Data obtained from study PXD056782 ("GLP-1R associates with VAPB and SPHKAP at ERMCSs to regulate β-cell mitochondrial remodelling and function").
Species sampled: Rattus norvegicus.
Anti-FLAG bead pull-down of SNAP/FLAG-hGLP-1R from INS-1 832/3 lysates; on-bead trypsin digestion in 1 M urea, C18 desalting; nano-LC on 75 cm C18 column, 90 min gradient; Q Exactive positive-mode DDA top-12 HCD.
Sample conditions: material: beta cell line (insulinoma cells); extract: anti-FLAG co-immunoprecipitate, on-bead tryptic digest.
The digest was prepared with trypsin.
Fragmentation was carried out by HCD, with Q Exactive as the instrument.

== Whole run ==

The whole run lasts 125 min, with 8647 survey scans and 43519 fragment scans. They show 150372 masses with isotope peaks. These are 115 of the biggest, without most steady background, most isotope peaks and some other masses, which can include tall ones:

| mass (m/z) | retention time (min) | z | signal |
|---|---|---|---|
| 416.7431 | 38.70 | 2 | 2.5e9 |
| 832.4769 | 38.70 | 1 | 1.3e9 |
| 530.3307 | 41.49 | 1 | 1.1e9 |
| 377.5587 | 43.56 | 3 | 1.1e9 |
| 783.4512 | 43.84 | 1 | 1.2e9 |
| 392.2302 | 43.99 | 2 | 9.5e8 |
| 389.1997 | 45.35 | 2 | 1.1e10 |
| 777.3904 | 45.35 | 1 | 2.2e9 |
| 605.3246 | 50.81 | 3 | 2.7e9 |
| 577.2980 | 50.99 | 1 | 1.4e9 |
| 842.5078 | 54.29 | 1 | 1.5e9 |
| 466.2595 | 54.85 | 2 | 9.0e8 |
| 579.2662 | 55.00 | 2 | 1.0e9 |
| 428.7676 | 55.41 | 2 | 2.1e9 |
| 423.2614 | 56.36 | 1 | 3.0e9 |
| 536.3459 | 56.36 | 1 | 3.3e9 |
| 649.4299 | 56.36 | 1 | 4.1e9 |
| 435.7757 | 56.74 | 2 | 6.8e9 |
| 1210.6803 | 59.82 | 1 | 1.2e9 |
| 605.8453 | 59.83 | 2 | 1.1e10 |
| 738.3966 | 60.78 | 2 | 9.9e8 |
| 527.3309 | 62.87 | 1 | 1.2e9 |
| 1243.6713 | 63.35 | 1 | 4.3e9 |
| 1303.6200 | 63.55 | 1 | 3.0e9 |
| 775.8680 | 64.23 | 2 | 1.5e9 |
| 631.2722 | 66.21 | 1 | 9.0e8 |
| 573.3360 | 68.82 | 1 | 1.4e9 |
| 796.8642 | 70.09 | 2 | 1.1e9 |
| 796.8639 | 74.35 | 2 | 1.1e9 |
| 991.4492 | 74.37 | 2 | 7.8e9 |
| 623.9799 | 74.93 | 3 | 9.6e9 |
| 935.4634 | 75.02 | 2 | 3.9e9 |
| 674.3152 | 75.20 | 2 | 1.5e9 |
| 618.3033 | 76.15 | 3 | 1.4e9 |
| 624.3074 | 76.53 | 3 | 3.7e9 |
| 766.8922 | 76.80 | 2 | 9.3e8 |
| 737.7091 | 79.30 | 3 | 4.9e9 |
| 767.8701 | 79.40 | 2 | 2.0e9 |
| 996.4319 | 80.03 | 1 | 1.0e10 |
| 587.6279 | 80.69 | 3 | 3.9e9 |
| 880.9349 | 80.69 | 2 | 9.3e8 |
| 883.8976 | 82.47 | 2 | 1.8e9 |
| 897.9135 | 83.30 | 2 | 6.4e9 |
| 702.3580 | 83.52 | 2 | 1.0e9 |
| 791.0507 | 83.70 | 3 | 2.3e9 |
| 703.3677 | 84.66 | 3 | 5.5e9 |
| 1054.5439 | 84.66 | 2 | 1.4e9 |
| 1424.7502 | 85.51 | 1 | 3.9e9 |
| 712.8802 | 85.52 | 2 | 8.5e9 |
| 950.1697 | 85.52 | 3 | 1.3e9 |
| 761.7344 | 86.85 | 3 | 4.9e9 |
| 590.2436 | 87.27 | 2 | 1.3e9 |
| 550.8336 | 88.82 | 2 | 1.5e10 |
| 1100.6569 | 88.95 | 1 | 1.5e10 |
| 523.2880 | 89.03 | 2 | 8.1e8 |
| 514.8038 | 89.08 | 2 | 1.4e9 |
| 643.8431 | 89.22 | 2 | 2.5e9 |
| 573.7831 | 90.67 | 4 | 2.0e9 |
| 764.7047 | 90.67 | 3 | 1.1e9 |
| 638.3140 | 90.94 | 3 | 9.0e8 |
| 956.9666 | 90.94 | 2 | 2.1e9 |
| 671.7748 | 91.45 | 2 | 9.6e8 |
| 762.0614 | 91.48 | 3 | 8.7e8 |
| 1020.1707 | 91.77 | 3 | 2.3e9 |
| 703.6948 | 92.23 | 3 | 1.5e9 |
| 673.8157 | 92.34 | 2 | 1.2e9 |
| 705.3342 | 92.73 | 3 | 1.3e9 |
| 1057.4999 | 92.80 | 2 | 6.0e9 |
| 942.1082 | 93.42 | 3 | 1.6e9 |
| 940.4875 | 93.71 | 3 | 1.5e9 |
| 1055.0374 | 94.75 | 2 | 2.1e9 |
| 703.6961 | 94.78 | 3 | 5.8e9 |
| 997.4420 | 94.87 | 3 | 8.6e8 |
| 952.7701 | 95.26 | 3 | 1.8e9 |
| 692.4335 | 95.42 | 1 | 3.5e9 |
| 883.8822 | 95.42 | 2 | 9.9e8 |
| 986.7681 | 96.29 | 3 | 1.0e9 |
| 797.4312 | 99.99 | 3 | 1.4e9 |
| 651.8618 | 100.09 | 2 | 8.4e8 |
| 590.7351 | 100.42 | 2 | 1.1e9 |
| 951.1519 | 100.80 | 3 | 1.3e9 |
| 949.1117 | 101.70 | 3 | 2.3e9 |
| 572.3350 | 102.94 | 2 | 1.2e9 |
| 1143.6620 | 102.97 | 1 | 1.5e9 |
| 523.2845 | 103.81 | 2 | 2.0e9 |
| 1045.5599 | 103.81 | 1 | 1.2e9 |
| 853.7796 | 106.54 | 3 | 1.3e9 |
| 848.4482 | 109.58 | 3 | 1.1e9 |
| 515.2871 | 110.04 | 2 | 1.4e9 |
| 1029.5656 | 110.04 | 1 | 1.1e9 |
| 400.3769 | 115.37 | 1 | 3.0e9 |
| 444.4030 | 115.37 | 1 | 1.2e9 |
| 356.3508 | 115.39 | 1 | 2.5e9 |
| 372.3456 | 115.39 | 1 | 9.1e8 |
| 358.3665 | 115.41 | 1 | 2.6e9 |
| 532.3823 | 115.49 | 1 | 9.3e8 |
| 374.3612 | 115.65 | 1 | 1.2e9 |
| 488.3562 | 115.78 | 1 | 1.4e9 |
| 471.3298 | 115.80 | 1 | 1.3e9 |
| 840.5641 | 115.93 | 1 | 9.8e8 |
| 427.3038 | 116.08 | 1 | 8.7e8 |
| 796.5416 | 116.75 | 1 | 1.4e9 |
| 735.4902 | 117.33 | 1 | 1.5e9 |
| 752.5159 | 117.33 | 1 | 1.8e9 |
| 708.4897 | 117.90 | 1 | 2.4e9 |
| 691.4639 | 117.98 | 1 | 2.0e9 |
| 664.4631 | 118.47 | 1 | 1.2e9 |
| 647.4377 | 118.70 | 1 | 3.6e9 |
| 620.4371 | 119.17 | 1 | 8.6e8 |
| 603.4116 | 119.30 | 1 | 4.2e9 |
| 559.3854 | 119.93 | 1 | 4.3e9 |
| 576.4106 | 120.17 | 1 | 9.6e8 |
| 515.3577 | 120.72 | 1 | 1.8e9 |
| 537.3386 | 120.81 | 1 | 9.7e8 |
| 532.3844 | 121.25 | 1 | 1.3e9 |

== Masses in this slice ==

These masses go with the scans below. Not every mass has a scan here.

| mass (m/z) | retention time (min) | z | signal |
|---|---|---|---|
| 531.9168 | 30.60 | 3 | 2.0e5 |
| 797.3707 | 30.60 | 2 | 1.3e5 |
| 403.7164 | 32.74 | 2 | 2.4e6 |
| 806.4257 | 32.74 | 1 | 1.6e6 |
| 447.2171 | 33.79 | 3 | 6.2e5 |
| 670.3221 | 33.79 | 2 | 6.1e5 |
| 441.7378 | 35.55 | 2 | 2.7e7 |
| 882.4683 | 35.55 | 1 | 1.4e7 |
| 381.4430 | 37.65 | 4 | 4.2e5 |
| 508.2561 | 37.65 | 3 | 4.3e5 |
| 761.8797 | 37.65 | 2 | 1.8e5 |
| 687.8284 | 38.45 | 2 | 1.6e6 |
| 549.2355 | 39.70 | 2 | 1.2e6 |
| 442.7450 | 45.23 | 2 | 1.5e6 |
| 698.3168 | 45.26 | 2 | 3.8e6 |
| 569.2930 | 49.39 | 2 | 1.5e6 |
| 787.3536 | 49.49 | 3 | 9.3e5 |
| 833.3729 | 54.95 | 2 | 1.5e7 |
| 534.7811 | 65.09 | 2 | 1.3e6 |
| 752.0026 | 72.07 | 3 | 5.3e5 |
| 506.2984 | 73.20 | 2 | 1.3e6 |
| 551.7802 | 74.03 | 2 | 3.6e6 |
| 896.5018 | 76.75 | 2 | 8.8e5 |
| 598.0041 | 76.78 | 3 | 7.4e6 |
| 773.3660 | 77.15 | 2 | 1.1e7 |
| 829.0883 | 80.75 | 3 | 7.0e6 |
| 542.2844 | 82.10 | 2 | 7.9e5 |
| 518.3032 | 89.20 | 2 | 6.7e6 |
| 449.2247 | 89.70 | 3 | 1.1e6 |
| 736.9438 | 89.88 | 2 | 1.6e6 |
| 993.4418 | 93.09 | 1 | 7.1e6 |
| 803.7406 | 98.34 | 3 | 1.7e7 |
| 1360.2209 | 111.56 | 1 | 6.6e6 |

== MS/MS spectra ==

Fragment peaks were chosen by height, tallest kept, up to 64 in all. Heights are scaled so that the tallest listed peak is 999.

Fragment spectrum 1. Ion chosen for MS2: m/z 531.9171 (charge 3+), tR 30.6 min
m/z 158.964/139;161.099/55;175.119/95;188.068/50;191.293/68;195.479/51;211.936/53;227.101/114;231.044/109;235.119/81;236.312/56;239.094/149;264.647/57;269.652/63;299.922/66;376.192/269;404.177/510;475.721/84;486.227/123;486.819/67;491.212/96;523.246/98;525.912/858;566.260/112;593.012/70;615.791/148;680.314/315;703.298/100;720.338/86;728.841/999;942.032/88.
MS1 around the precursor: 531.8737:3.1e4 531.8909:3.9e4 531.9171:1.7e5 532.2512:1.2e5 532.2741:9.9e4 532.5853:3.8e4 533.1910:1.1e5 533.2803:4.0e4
Plausible peptides:
  HPEVSGQRPDDSNR (99%)
Annotation:
  728.84 y13 2+
  525.91 prec-H2O 3+
  680.31 y12 2+
  376.19 y3
  615.79 y11 2+
  486.23 y13 3+
  227.10 internal PE
  566.26 y10 2+
  703.30 y6
  175.12 y1
  235.12 b2

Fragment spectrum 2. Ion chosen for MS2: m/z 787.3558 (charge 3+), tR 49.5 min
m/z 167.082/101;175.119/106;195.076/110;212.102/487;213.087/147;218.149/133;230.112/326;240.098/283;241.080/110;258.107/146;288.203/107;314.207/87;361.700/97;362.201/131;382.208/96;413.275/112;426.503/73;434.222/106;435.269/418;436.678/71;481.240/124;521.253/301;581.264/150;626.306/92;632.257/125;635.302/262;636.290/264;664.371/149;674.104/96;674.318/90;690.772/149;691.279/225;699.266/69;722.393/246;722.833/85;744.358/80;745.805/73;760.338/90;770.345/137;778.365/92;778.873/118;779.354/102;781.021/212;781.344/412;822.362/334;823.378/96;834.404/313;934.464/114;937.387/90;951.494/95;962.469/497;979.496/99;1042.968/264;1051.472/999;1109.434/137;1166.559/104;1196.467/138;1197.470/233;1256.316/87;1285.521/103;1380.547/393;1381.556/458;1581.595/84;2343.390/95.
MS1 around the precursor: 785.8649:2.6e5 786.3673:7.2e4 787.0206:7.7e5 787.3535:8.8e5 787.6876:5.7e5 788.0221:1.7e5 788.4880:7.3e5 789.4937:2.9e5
Plausible peptides:
  QEPSRPGVQPSSGDDWDSSEAK at M+1 (90%)
Annotation:
  1051.47 y20 2+
  962.47 b9-NH3
  1381.56 y13 13C
  781.34 prec-NH3 3+
  1380.55 y13
  822.36 y7
  230.11 a2
  834.40 b8-NH3
  521.25 y5
  240.10 b2-H2O
  1042.97 y20-NH3 2+
  1197.47 y11 13C
  691.28 y13 2+ 13C
  781.02 prec-H2O 3+
  581.26 b5-NH3
  690.77 y13 2+
  258.11 b2
  1196.47 y11
  1109.43 y10
  218.15 y2
  481.24 b9-H2O 2+
  241.08 b2-NH3
  434.22 y4
  979.50 b9
  382.21 internal PGVQ
  951.49 a9
  937.39 y8
  760.34 b15-H2O 2+
  745.81 y14-H2O 2+

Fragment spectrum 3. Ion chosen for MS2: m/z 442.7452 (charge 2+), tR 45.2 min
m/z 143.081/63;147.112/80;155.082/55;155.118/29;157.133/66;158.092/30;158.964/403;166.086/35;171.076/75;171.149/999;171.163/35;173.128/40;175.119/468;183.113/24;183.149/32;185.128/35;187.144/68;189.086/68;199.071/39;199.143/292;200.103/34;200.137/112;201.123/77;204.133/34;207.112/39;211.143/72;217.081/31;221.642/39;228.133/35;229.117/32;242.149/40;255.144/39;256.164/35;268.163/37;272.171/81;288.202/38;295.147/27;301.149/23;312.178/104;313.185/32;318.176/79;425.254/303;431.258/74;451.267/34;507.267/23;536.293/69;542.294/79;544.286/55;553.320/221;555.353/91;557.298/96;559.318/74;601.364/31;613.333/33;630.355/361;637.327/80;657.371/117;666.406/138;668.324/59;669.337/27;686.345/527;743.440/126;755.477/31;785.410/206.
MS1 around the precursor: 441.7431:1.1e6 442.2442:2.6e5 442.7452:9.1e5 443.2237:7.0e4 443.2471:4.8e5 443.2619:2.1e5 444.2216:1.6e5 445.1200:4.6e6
Plausible peptides:
  VVEDPGIR (99%)
Annotation:
  171.15 a2
  686.35 y6
  175.12 y1
  425.25 y4-NH3
  199.14 b2
  785.41 y7
  557.30 y5
  201.12 internal VE-CO
  155.08 internal PG
  221.64 y4 2+
  288.20 y2
  268.16 internal PGI
  229.12 internal VE
  158.09 y1-NH3

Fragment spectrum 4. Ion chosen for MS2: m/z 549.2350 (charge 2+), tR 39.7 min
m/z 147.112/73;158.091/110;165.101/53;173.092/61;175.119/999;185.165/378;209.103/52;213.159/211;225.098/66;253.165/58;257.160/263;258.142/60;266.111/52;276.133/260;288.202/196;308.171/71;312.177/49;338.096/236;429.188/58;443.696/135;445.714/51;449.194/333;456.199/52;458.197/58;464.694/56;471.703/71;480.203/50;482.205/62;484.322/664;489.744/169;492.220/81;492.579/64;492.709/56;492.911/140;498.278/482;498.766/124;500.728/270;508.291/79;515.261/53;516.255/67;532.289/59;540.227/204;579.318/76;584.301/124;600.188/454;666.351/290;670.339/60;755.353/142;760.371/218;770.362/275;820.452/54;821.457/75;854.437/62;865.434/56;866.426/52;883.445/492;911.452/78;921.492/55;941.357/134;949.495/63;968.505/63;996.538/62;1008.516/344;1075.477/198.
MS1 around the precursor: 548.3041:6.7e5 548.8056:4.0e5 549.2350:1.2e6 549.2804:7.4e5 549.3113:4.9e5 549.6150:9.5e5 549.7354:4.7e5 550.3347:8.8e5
Plausible peptides:
  AEDFDHVSR with a sodium ion in place of a proton (+21.982 Da); the site is not settled (90%)
Annotation:
  175.12 y1
  498.28 y4
  600.19 b5
  449.19 y7 2+
  338.10 b3
  760.37 y6
  540.23 prec-H2O 2+
  158.09 y1-NH3
  173.09 a2

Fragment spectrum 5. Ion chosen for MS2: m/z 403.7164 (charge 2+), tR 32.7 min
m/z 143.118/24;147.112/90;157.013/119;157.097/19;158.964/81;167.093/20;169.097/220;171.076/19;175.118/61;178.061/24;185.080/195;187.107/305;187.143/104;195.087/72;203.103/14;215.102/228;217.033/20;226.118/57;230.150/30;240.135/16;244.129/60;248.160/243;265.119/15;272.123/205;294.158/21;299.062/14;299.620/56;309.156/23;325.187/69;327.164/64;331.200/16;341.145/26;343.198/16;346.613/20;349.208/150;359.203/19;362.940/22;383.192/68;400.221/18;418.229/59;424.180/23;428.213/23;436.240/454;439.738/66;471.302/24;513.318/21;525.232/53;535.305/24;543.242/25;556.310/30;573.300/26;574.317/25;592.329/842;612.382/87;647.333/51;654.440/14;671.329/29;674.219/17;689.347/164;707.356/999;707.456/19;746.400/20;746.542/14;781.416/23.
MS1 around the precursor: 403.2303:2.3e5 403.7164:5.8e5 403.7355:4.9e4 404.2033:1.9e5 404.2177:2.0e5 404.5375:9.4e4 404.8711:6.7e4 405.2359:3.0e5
Plausible peptides:
  VDGVSTTK (99%)
Annotation:
  707.36 y7
  592.33 y6
  436.24 y4
  187.11 a2
  248.16 y2
  215.10 b2
  272.12 b3
  689.35 y7-H2O
  349.21 y3
  147.11 y1
  244.13 a3
  418.23 y4-H2O
  230.15 y2-H2O
  574.32 y6-H2O
  535.31 y5
  157.10 internal GV
  331.20 y3-H2O
  203.10 internal TT

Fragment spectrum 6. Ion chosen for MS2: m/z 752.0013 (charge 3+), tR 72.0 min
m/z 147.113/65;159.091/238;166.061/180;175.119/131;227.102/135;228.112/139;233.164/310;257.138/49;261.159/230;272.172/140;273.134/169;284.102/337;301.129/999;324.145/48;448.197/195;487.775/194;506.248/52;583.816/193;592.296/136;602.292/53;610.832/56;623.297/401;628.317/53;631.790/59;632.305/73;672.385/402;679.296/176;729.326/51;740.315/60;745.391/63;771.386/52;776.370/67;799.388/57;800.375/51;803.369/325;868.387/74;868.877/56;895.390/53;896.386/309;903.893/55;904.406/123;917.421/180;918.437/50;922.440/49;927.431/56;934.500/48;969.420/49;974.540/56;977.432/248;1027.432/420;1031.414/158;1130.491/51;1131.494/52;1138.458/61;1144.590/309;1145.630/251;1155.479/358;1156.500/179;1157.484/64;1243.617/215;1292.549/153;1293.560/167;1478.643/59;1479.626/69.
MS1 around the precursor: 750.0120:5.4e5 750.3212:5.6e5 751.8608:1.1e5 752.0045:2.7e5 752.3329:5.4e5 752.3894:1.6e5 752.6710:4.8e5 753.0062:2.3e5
Plausible peptides:
  YHFATGVWHQMGTDGYMPR (99%)
Annotation:
  301.13 b2
  1027.43 y9
  623.30 y5
  1155.48 y10
  896.39 y8
  977.43 y17 2+
  159.09 W immonium
  448.20 b3
  273.13 a2
  1293.56 y11 13C
  1292.55 y11
  272.17 y2
  175.12 y1
  868.39 y15 2+
  776.37 b7
  1138.46 y10-NH3
  1478.64 y12
  903.89 y16 2+
  895.39 y16-NH3 2+
  324.15 internal WH

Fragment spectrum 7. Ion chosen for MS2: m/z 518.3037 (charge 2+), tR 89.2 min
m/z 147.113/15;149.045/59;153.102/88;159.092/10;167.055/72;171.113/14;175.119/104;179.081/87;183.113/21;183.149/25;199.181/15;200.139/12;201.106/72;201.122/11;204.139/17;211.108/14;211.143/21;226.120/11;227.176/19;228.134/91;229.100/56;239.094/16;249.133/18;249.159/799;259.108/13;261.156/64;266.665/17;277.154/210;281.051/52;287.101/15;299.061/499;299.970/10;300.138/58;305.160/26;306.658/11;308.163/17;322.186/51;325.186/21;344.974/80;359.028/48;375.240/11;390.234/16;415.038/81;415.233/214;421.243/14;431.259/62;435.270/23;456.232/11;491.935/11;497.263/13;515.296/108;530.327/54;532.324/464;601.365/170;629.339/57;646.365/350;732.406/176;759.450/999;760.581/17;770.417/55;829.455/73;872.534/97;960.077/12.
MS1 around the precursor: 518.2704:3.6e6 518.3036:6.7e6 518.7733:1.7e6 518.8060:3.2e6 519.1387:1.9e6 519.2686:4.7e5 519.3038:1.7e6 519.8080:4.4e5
Plausible peptides:
  YILNPLFR (99%)
Annotation:
  759.45 y6
  249.16 a2
  532.32 y4
  646.37 y5
  277.15 b2
  515.30 y4-NH3
  175.12 y1
  872.53 y7
  228.13 internal LN
  629.34 y5-NH3
  322.19 y2
  305.16 y2-NH3
  183.15 internal PL-CO
  435.27 y3
  211.14 internal PL
  325.19 internal LNP
  227.18 internal IL
  266.67 y4 2+
  390.23 b3
  199.18 internal IL-CO
  200.14 internal LN-CO

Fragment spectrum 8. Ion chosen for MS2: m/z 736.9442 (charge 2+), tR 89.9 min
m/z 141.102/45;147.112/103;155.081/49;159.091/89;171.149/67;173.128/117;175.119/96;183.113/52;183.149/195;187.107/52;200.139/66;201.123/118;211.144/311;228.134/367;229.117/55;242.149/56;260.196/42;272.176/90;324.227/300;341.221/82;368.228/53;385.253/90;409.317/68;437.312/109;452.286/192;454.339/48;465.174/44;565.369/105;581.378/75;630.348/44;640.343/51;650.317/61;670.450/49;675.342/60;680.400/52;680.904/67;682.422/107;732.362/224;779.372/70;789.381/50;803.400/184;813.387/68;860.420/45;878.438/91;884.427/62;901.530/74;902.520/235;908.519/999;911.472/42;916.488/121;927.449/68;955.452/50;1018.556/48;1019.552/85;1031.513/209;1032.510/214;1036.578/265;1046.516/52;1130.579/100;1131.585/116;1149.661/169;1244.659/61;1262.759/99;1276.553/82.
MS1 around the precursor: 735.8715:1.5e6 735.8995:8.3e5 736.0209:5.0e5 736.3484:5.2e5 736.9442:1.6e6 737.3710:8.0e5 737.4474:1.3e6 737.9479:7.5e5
Plausible peptides:
  LPLLQPETPVPLR (99%)
Annotation:
  908.52 y8
  211.14 b2
  324.23 b3
  1036.58 y9
  183.15 a2
  452.29 internal PLLQ
  1149.66 y10
  437.31 b4
  682.42 y6
  565.37 b5
  1262.76 y11
  175.12 y1
  385.25 y3
  1019.55 y9-NH3
  581.38 y5
  409.32 a4
  680.90 y12 2+ 13C
  242.15 internal LQ
  368.23 y3-NH3
  680.40 y12 2+
  1018.56 y9-H2O
Apparently also in the isolation window: LNLVDLAGSENIGR (2+, m/z 735.90): b2 228.13, y6 675.34, y7 732.36, y8 803.40, y9 916.49, y10 1031.51, y11 1130.58

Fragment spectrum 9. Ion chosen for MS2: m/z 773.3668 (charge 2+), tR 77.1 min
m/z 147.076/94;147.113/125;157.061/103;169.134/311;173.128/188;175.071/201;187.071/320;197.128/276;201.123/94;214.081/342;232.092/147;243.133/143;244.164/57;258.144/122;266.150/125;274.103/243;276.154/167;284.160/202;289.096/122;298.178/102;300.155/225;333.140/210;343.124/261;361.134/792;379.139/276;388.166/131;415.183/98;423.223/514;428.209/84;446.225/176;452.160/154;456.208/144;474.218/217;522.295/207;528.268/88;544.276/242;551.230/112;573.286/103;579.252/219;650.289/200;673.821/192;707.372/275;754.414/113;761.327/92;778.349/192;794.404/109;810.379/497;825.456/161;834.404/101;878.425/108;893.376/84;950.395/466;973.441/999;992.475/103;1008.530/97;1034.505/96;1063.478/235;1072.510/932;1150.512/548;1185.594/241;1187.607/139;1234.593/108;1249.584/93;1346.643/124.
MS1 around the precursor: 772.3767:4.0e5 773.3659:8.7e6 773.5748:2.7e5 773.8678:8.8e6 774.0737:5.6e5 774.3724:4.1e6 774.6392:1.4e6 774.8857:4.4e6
Plausible peptides:
  SSGEIVYCGQVFEK (99%)
Annotation:
  973.44 y8
  1072.51 y9
  361.13 b4
  423.22 y3
  810.38 y7
  214.08 b3-H2O
  187.07 internal GE
  707.37 y6
  343.12 b4-H2O
  274.10 internal SGE
  1185.59 y10
  300.16 internal GEI
  474.22 b5
  333.14 a4
  522.30 y4
  175.07 b2
  446.23 a5
  276.15 y2
  452.16 internal YCGQ
  232.09 b3
  456.21 b5-H2O
  243.13 internal EI
  388.17 internal CGQV
  147.11 y1
  289.10 internal CGQ
  258.14 y2-H2O
  573.29 b6
  157.06 b2-H2O
  147.08 a2

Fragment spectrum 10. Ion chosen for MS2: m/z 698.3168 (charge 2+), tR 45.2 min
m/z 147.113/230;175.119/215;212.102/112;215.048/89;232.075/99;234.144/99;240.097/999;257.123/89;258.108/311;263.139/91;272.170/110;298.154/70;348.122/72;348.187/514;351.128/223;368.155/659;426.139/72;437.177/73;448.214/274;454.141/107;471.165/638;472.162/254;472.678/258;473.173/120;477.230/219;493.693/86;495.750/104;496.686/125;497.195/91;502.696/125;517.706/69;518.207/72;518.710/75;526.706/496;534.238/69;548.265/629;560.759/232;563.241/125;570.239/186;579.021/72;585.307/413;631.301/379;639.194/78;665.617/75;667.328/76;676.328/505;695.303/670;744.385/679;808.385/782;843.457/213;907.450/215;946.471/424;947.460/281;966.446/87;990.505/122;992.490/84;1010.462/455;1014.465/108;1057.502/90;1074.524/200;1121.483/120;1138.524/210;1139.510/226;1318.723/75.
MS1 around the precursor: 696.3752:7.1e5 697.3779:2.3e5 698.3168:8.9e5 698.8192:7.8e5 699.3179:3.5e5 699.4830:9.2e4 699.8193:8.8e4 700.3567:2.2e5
Plausible peptides:
  EQQCVIM(ox)AENSK (99%)
Annotation:
  240.10 b2-H2O
  808.39 y7
  744.39 y7-CH4SO
  695.30 y6
  368.16 b3-H2O
  471.17 b4-H2O
  548.27 y5
  348.19 y3
  1010.46 y9
  631.30 y6-CH4SO
  258.11 b2
  560.76 y10-H2O 2+
  147.11 y1
  477.23 y4
  907.45 y8
  843.46 y8-CH4SO
  1138.52 y10
  1074.52 y10-CH4SO
  232.08 internal QC
  234.14 y2
  257.12 internal QQ
  348.12 internal M(ox)AE

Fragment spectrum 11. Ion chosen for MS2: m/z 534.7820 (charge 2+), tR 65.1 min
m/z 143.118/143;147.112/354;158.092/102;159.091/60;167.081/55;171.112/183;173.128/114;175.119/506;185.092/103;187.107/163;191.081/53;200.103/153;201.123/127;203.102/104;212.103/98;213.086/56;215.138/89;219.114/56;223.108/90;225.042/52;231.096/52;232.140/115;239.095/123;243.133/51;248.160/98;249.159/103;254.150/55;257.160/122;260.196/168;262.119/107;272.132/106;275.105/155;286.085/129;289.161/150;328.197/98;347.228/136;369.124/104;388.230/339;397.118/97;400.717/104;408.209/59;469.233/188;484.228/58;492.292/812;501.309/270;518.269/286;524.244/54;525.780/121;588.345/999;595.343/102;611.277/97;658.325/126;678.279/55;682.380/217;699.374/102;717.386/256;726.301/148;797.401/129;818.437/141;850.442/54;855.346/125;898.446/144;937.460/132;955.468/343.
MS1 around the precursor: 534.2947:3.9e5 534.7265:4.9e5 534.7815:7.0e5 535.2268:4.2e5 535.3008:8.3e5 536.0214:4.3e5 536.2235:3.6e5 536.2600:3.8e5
Plausible peptides:
  LGTDSFTSIK (99%)
Annotation:
  147.11 y1
  955.47 y9
  682.38 y6
  469.23 y9-H2O 2+
  171.11 b2
  260.20 y2
  898.45 y8
  143.12 a2
  347.23 y3
  937.46 y9-H2O
  797.40 y7
  525.78 prec-H2O 2+
  595.34 y5
  254.15 b3-H2O

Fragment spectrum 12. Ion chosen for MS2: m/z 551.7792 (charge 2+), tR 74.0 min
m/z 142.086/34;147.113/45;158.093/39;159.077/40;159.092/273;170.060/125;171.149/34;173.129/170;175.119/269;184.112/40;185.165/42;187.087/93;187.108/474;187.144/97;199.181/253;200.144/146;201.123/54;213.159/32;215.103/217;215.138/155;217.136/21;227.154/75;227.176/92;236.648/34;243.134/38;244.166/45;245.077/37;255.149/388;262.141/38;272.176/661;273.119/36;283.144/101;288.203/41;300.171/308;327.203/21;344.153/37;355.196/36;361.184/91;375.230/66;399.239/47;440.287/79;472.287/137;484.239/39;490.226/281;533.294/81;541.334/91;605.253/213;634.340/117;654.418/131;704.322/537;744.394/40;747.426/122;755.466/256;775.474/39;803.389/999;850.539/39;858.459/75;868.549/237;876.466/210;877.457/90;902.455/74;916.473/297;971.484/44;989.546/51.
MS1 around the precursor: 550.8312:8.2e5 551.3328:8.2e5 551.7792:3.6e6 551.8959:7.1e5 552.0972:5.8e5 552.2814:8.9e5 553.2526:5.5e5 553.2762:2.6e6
Plausible peptides:
  WLVVDEADR (99%)
Annotation:
  803.39 y7
  272.18 a2
  704.32 y6
  187.11 internal VD-CO
  300.17 b2
  916.47 y8
  490.23 y4
  159.09 W immonium
  175.12 y1
  215.10 internal VD
  605.25 y5
  361.18 y3
  399.24 b3
  185.17 internal LV-CO
  158.09 y1-NH3
  245.08 internal DE
  344.15 y3-NH3
  273.12 y2-NH3
  213.16 internal LV

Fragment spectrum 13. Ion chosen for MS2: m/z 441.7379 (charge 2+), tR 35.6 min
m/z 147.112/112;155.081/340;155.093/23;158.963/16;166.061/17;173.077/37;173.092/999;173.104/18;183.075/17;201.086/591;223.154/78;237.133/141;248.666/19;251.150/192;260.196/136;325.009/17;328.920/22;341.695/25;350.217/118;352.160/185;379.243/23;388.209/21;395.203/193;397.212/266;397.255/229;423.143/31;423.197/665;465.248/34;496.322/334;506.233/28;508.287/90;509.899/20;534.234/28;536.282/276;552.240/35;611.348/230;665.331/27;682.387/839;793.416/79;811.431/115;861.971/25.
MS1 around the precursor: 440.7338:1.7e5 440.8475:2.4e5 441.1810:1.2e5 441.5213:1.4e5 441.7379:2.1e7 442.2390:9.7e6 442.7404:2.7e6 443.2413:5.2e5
Plausible peptides:
  AEADVHIK (99%)
Annotation:
  173.09 a2
  682.39 y6
  423.20 internal ADVH
  201.09 b2
  496.32 y4
  397.21 y7-H2O 2+
  611.35 y5
  397.26 y3
  251.15 internal HI
  352.16 internal DVH
  237.13 internal VH
  260.20 y2
  350.22 internal VHI
  811.43 y7
  147.11 y1
  793.42 y7-H2O
  223.15 internal HI-CO
  465.25 internal DVHI
  341.70 y6 2+
  379.24 y3-H2O
  248.67 y4 2+
  183.08 b2-H2O

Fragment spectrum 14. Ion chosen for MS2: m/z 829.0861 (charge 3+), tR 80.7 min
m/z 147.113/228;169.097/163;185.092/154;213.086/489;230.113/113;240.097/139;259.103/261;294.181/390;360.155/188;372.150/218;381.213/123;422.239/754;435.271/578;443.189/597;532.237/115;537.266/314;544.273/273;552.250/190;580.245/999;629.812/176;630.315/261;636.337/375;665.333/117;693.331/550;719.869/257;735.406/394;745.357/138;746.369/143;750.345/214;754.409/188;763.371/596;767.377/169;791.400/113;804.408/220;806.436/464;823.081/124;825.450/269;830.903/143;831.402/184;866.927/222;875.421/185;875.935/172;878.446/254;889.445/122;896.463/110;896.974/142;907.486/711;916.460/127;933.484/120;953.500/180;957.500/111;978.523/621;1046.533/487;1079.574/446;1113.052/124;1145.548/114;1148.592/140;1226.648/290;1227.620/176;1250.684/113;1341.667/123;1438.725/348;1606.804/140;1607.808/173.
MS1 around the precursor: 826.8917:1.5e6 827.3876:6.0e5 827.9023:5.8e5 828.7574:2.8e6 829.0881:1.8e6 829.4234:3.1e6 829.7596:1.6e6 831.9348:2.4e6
Plausible peptides:
  (carb)-ASGNAHIGKPAPDFTATAVVDGAFK (65%)
  something else (35%)
Annotation:
  422.24 y4
  907.49 y9
  978.52 y10
  213.09 internal PD
  806.44 y8
  1079.57 y11
  735.41 y7
  294.18 y2
  636.34 y6
  1438.73 y14
  537.27 y5
  1226.65 y12
  259.10 b3
  630.32 b13 2+
  719.87 y14 2+
  147.11 y1
  866.93 b18-H2O 2+
  360.16 internal PDF
  831.40 b17-H2O 2+
  1607.81 y16 13C
  875.94 b18 2+
  169.10 internal PA
  185.09 internal PD-CO
  746.37 y15-H2O 2+
  1606.80 y16
  745.36 b15-H2O 2+
  916.46 b19-H2O 2+
  823.08 prec-H2O 3+
  1341.67 y13
  532.24 internal PDFTA
  896.46 y18 2+

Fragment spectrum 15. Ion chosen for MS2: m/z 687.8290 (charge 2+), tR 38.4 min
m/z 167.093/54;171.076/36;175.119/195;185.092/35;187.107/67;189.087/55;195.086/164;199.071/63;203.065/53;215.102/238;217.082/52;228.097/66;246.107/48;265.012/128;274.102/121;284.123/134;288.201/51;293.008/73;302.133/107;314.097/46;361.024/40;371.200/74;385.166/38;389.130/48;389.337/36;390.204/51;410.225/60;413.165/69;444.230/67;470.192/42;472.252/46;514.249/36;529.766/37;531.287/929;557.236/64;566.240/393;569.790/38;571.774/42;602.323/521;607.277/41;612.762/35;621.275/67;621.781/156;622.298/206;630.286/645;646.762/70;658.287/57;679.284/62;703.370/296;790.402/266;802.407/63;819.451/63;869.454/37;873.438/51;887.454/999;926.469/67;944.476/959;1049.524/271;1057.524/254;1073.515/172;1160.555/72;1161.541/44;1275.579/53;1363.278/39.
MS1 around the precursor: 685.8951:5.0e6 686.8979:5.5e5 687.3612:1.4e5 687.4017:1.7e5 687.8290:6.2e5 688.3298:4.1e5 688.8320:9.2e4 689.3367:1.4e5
Plausible peptides:
  VDSEGPSTAPSATR (99%)
Annotation:
  887.45 y9
  944.48 y10
  531.29 y5
  602.32 y6
  703.37 y7
  790.40 y8
  215.10 b2
  175.12 y1
  1073.52 y11
  284.12 b3-H2O
  274.10 internal SEG
  302.13 b3
  1160.56 y12
  413.17 b4-H2O
  926.47 y10-H2O
  444.23 y9 2+
  187.11 a2
  199.07 internal SE-H2O
  189.09 internal ST
  203.07 internal DS
  1275.58 y13
  217.08 internal SE
  389.13 internal DSEG
  571.77 y12-H2O 2+
  171.08 internal ST-H2O
  185.09 internal PS

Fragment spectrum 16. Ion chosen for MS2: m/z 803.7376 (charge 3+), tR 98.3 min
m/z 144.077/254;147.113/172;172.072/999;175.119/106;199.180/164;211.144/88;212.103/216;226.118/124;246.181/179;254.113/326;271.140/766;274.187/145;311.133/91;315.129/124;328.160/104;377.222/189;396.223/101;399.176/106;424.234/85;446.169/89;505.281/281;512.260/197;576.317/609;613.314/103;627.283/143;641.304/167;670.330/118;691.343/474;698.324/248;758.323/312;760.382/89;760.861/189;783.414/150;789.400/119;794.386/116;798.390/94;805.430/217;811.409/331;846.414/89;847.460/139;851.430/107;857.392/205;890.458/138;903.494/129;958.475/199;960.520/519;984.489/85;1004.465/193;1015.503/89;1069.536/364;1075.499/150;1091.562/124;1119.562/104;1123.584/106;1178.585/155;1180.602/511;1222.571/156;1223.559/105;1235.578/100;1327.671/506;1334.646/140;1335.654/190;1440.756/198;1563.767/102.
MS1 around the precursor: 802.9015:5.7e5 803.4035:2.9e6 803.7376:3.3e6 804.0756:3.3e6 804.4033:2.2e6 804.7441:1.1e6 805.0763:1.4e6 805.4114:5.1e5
Plausible peptides:
  NGVGLEFNHLFGYGVLDAGAMVK at M+1 (90%)
Annotation:
  172.07 b2
  271.14 b3
  576.32 y6
  960.52 y10
  1180.60 y12
  1327.67 y13
  691.34 y7
  1069.54 y20 2+
  254.11 b3-NH3
  505.28 y5
  144.08 a2
  1440.76 y14
  512.26 internal FNHL
  377.22 y3
  246.18 y2
  147.11 y1
  903.49 y9
  315.13 internal DAGA
  794.39 b15-NH3 2+
  399.18 internal FNH
  1123.58 y11
  328.16 b4
  311.13 b4-NH3
  984.49 y18 2+

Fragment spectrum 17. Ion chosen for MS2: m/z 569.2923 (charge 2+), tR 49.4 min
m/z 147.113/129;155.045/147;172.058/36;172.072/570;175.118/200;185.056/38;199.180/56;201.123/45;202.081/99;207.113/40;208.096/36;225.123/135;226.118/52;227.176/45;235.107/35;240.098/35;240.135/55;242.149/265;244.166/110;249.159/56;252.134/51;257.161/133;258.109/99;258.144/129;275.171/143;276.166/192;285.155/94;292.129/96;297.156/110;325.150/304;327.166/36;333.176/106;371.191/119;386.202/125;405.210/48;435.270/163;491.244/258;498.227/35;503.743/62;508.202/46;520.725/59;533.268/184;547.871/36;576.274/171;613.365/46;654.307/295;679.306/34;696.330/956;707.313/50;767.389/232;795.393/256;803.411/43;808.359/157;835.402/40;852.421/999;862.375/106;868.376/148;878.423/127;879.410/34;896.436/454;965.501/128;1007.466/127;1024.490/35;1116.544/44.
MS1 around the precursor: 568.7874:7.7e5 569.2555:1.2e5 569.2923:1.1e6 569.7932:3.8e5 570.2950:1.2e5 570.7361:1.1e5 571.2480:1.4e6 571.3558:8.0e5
Plausible peptides:
  LQELYSEQK (99%)
Annotation:
  896.44 y7
  654.31 y5
  242.15 b2
  491.24 y4
  767.39 y6
  275.17 y2
  225.12 b2-NH3
  257.16 y2-H2O
  258.14 y2-NH3
  147.11 y1
  878.42 y7-H2O
  1007.47 y8-NH3
  386.20 y3-H2O
  371.19 b3
  503.74 y8-H2O 2+
  508.20 internal YSEQ
  1024.49 y8
  879.41 y7-NH3

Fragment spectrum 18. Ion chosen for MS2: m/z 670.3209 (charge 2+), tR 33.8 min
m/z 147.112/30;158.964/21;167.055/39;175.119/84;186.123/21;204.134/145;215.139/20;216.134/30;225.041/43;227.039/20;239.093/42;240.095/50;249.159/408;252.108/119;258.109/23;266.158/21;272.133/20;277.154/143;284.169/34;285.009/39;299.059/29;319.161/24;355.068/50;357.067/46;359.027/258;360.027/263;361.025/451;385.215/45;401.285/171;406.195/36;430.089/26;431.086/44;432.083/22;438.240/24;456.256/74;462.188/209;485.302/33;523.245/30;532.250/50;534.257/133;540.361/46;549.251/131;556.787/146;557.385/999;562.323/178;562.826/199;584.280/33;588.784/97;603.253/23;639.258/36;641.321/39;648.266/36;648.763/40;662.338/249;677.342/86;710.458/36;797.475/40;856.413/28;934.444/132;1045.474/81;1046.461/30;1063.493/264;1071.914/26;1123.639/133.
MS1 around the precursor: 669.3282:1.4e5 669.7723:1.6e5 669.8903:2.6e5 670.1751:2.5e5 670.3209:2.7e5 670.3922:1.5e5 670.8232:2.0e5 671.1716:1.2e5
Plausible peptides:
  YLEEQKTEN(deam)GK (99%)
Annotation:
  249.16 a2
  1063.49 y9
  204.13 y2
  277.15 b2
  934.44 y8
  549.25 y5
  588.78 y10 2+
  677.34 y6
  1045.47 y9-H2O
  532.25 y9 2+
  406.20 b3
  523.25 y9-H2O 2+
  147.11 y1
  1046.46 y9-NH3
  319.16 y3
  186.12 y2-H2O

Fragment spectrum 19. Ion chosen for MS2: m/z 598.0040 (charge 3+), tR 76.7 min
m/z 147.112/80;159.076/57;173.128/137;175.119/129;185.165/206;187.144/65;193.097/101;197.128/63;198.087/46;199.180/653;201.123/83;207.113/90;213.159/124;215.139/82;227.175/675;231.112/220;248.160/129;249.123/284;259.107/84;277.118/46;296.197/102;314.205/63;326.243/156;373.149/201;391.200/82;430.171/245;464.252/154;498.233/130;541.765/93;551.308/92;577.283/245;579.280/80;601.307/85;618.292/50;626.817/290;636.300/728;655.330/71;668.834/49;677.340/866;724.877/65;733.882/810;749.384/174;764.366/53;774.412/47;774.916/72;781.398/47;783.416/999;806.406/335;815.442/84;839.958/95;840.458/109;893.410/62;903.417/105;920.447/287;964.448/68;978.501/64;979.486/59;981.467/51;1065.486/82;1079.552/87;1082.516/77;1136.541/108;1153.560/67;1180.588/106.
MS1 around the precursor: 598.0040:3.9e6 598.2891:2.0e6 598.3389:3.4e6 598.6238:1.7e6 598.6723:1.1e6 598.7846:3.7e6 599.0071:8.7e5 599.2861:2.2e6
Plausible peptides:
  LLVITVATAETEGYRR (99%)
Annotation:
  783.42 y14 2+
  677.34 y12 2+
  733.88 y13 2+
  227.18 b2
  199.18 a2
  626.82 y11 2+
  577.28 y10 2+
  185.17 internal LV-CO
  326.24 b3
  173.13 internal TV-CO
  175.12 y1
  213.16 internal LV
  840.46 y15 2+ 13C
  1136.54 y10-NH3
  296.20 internal VIT-H2O
  839.96 y15 2+
  541.77 y9 2+
  551.31 y4
  201.12 internal TV
  391.20 y6 2+
  1065.49 y9-NH3
  215.14 internal IT
  1082.52 y9
  774.92 y14-H2O 2+ 13C
  964.45 y8-NH3
  1153.56 y10
  187.14 internal IT-CO
  724.88 y13-H2O 2+
  197.13 internal IT-H2O
  314.21 internal VIT
  893.41 y7-NH3
  764.37 y6-NH3
  981.47 y8
  774.41 y14-H2O 2+
  781.40 y6

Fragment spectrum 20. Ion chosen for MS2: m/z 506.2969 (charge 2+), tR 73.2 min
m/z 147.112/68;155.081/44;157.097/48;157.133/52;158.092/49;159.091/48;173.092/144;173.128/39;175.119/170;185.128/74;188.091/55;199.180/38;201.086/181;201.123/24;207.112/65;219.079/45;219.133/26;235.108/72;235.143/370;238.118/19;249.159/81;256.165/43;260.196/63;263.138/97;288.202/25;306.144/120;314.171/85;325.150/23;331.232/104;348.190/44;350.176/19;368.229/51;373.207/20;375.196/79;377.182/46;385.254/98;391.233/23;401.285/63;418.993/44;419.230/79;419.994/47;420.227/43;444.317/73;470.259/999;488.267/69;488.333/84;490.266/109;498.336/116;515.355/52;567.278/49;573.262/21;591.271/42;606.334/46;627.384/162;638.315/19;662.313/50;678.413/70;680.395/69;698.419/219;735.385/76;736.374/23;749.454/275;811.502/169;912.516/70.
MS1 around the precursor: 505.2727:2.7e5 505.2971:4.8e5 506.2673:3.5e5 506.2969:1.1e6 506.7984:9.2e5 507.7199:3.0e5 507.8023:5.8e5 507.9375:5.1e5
Plausible peptides:
  AELAELPLR (98%)
Annotation:
  698.42 y6
  201.09 b2
  175.12 y1
  811.50 y7
  627.38 y5
  173.09 a2
  498.34 y4
  385.25 y3
  314.17 b3
  368.23 y3-NH3
  158.09 y1-NH3
  288.20 y2

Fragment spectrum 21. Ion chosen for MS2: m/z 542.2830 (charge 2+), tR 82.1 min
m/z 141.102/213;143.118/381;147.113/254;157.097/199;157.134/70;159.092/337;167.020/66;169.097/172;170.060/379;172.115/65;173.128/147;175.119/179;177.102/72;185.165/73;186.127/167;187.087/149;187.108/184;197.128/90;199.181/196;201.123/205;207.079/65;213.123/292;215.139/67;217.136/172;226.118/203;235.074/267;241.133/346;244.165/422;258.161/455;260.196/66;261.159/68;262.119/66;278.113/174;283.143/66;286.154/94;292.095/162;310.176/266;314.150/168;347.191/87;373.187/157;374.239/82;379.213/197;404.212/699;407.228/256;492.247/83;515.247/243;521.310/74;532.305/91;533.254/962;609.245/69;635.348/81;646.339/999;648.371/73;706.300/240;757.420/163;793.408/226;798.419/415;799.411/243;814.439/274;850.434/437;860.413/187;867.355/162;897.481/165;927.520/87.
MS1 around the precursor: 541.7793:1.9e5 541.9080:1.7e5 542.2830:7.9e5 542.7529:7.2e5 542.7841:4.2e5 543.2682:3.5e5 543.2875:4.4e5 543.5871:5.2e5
Plausible peptides:
  WVYNFNIK (99%)
Annotation:
  258.16 a2
  798.42 y6
  159.09 W immonium
  147.11 y1
  897.48 y7
  286.15 b2
  374.24 y3
  635.35 y5
  521.31 y4
  261.16 y4 2+
  260.20 y2

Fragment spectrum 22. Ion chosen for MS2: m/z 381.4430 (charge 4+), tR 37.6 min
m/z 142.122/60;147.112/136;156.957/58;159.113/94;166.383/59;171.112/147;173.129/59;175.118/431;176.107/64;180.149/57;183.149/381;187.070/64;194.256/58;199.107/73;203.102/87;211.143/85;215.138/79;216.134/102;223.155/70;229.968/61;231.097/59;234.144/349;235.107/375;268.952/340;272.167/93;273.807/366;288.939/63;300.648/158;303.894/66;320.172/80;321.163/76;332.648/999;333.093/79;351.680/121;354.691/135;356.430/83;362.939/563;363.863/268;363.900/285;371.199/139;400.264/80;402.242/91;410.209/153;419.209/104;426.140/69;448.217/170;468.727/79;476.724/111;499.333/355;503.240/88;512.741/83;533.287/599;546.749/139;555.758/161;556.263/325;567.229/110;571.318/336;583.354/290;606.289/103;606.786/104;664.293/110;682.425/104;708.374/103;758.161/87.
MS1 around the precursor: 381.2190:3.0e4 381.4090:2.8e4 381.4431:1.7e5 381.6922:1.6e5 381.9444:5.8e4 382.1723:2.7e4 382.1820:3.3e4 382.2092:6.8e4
Plausible peptides:
  TPLTSADEHSIHSK (99%)
Annotation:
  234.14 y2
  571.32 b6
  555.76 y10 2+
  410.21 y7-H2O 2+
  171.11 a2
  371.20 y3
  546.75 y10-H2O 2+
  147.11 y1
  354.69 y6 2+
  476.72 b9 2+
  419.21 y7 2+
  606.79 y11 2+ 13C
  606.29 y11 2+
  708.37 y6
  216.13 y2-H2O
  503.24 y9-H2O 2+
  199.11 b2

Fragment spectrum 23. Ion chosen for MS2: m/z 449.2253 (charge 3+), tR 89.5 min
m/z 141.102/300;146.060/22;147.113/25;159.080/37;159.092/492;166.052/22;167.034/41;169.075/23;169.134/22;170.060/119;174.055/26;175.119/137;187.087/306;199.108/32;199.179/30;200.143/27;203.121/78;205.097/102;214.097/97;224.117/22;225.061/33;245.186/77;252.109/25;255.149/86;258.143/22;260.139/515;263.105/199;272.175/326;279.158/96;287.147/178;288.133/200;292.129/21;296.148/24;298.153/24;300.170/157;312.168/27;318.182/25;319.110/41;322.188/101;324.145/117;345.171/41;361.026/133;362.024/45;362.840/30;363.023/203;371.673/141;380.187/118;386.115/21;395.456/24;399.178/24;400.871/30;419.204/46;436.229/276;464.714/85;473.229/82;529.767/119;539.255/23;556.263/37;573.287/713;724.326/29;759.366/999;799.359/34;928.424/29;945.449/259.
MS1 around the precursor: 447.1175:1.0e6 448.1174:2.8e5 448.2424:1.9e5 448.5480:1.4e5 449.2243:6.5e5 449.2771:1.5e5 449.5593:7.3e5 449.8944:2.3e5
Plausible peptides:
  TWLWWHNFR (99%)
Annotation:
  759.37 y5
  573.29 y4
  260.14 a2
  159.09 W immonium
  272.18 internal WL-CO
  436.23 y3
  945.45 y6
  288.13 b2
  287.15 y4 2+
  300.17 internal WL
  371.67 y5-NH3 2+
  175.12 y1
  529.77 y7 2+
  380.19 y5 2+
  324.15 internal WH
  322.19 y2
  464.71 y6-NH3 2+
  473.23 y6 2+
  419.20 y3-NH3
  556.26 y4-NH3
  928.42 y6-NH3
  252.11 internal HN
  399.18 internal HNF
  296.15 internal WH-CO

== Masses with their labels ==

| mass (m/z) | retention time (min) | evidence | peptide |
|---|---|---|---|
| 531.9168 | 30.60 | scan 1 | HPEVSGQRPDDSNR |
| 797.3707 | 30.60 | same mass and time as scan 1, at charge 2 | HPEVSGQRPDDSNR |
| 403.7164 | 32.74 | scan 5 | VDGVSTTK |
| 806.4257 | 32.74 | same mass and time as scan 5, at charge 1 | VDGVSTTK |
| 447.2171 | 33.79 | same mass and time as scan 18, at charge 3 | YLEEQKTEN(deam)GK |
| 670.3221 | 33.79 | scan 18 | YLEEQKTEN(deam)GK |
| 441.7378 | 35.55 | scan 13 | AEADVHIK |
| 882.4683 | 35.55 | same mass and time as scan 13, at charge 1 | AEADVHIK |
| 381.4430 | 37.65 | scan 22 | TPLTSADEHSIHSK |
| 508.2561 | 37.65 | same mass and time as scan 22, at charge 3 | TPLTSADEHSIHSK |
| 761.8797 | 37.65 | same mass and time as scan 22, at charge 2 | TPLTSADEHSIHSK |
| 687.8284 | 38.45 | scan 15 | VDSEGPSTAPSATR |
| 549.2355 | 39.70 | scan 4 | AEDFDHVSR and a sodium ion in place of a proton (+21.982 Da), position not fixed by the fragments |
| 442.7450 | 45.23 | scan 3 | VVEDPGIR |
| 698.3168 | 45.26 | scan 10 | EQQCVIM(ox)AENSK |
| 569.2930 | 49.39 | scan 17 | LQELYSEQK |
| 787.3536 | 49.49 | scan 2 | QEPSRPGVQPSSGDDWDSSEAK at M+1 |
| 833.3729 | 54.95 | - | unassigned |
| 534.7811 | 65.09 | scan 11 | LGTDSFTSIK |
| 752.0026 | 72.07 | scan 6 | YHFATGVWHQMGTDGYMPR |
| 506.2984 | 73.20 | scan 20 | AELAELPLR |
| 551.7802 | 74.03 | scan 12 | WLVVDEADR |
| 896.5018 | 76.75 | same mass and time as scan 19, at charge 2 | LLVITVATAETEGYRR |
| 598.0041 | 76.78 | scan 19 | LLVITVATAETEGYRR |
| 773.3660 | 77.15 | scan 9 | SSGEIVYCGQVFEK |
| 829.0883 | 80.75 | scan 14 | (carb)-ASGNAHIGKPAPDFTATAVVDGAFK (uncertain) |
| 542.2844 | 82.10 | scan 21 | WVYNFNIK |
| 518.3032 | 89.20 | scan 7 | YILNPLFR |
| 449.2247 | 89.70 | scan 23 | TWLWWHNFR |
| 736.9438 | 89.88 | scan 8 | LPLLQPETPVPLR |
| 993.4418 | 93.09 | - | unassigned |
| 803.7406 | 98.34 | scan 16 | NGVGLEFNHLFGYGVLDAGAMVK at M+1 |
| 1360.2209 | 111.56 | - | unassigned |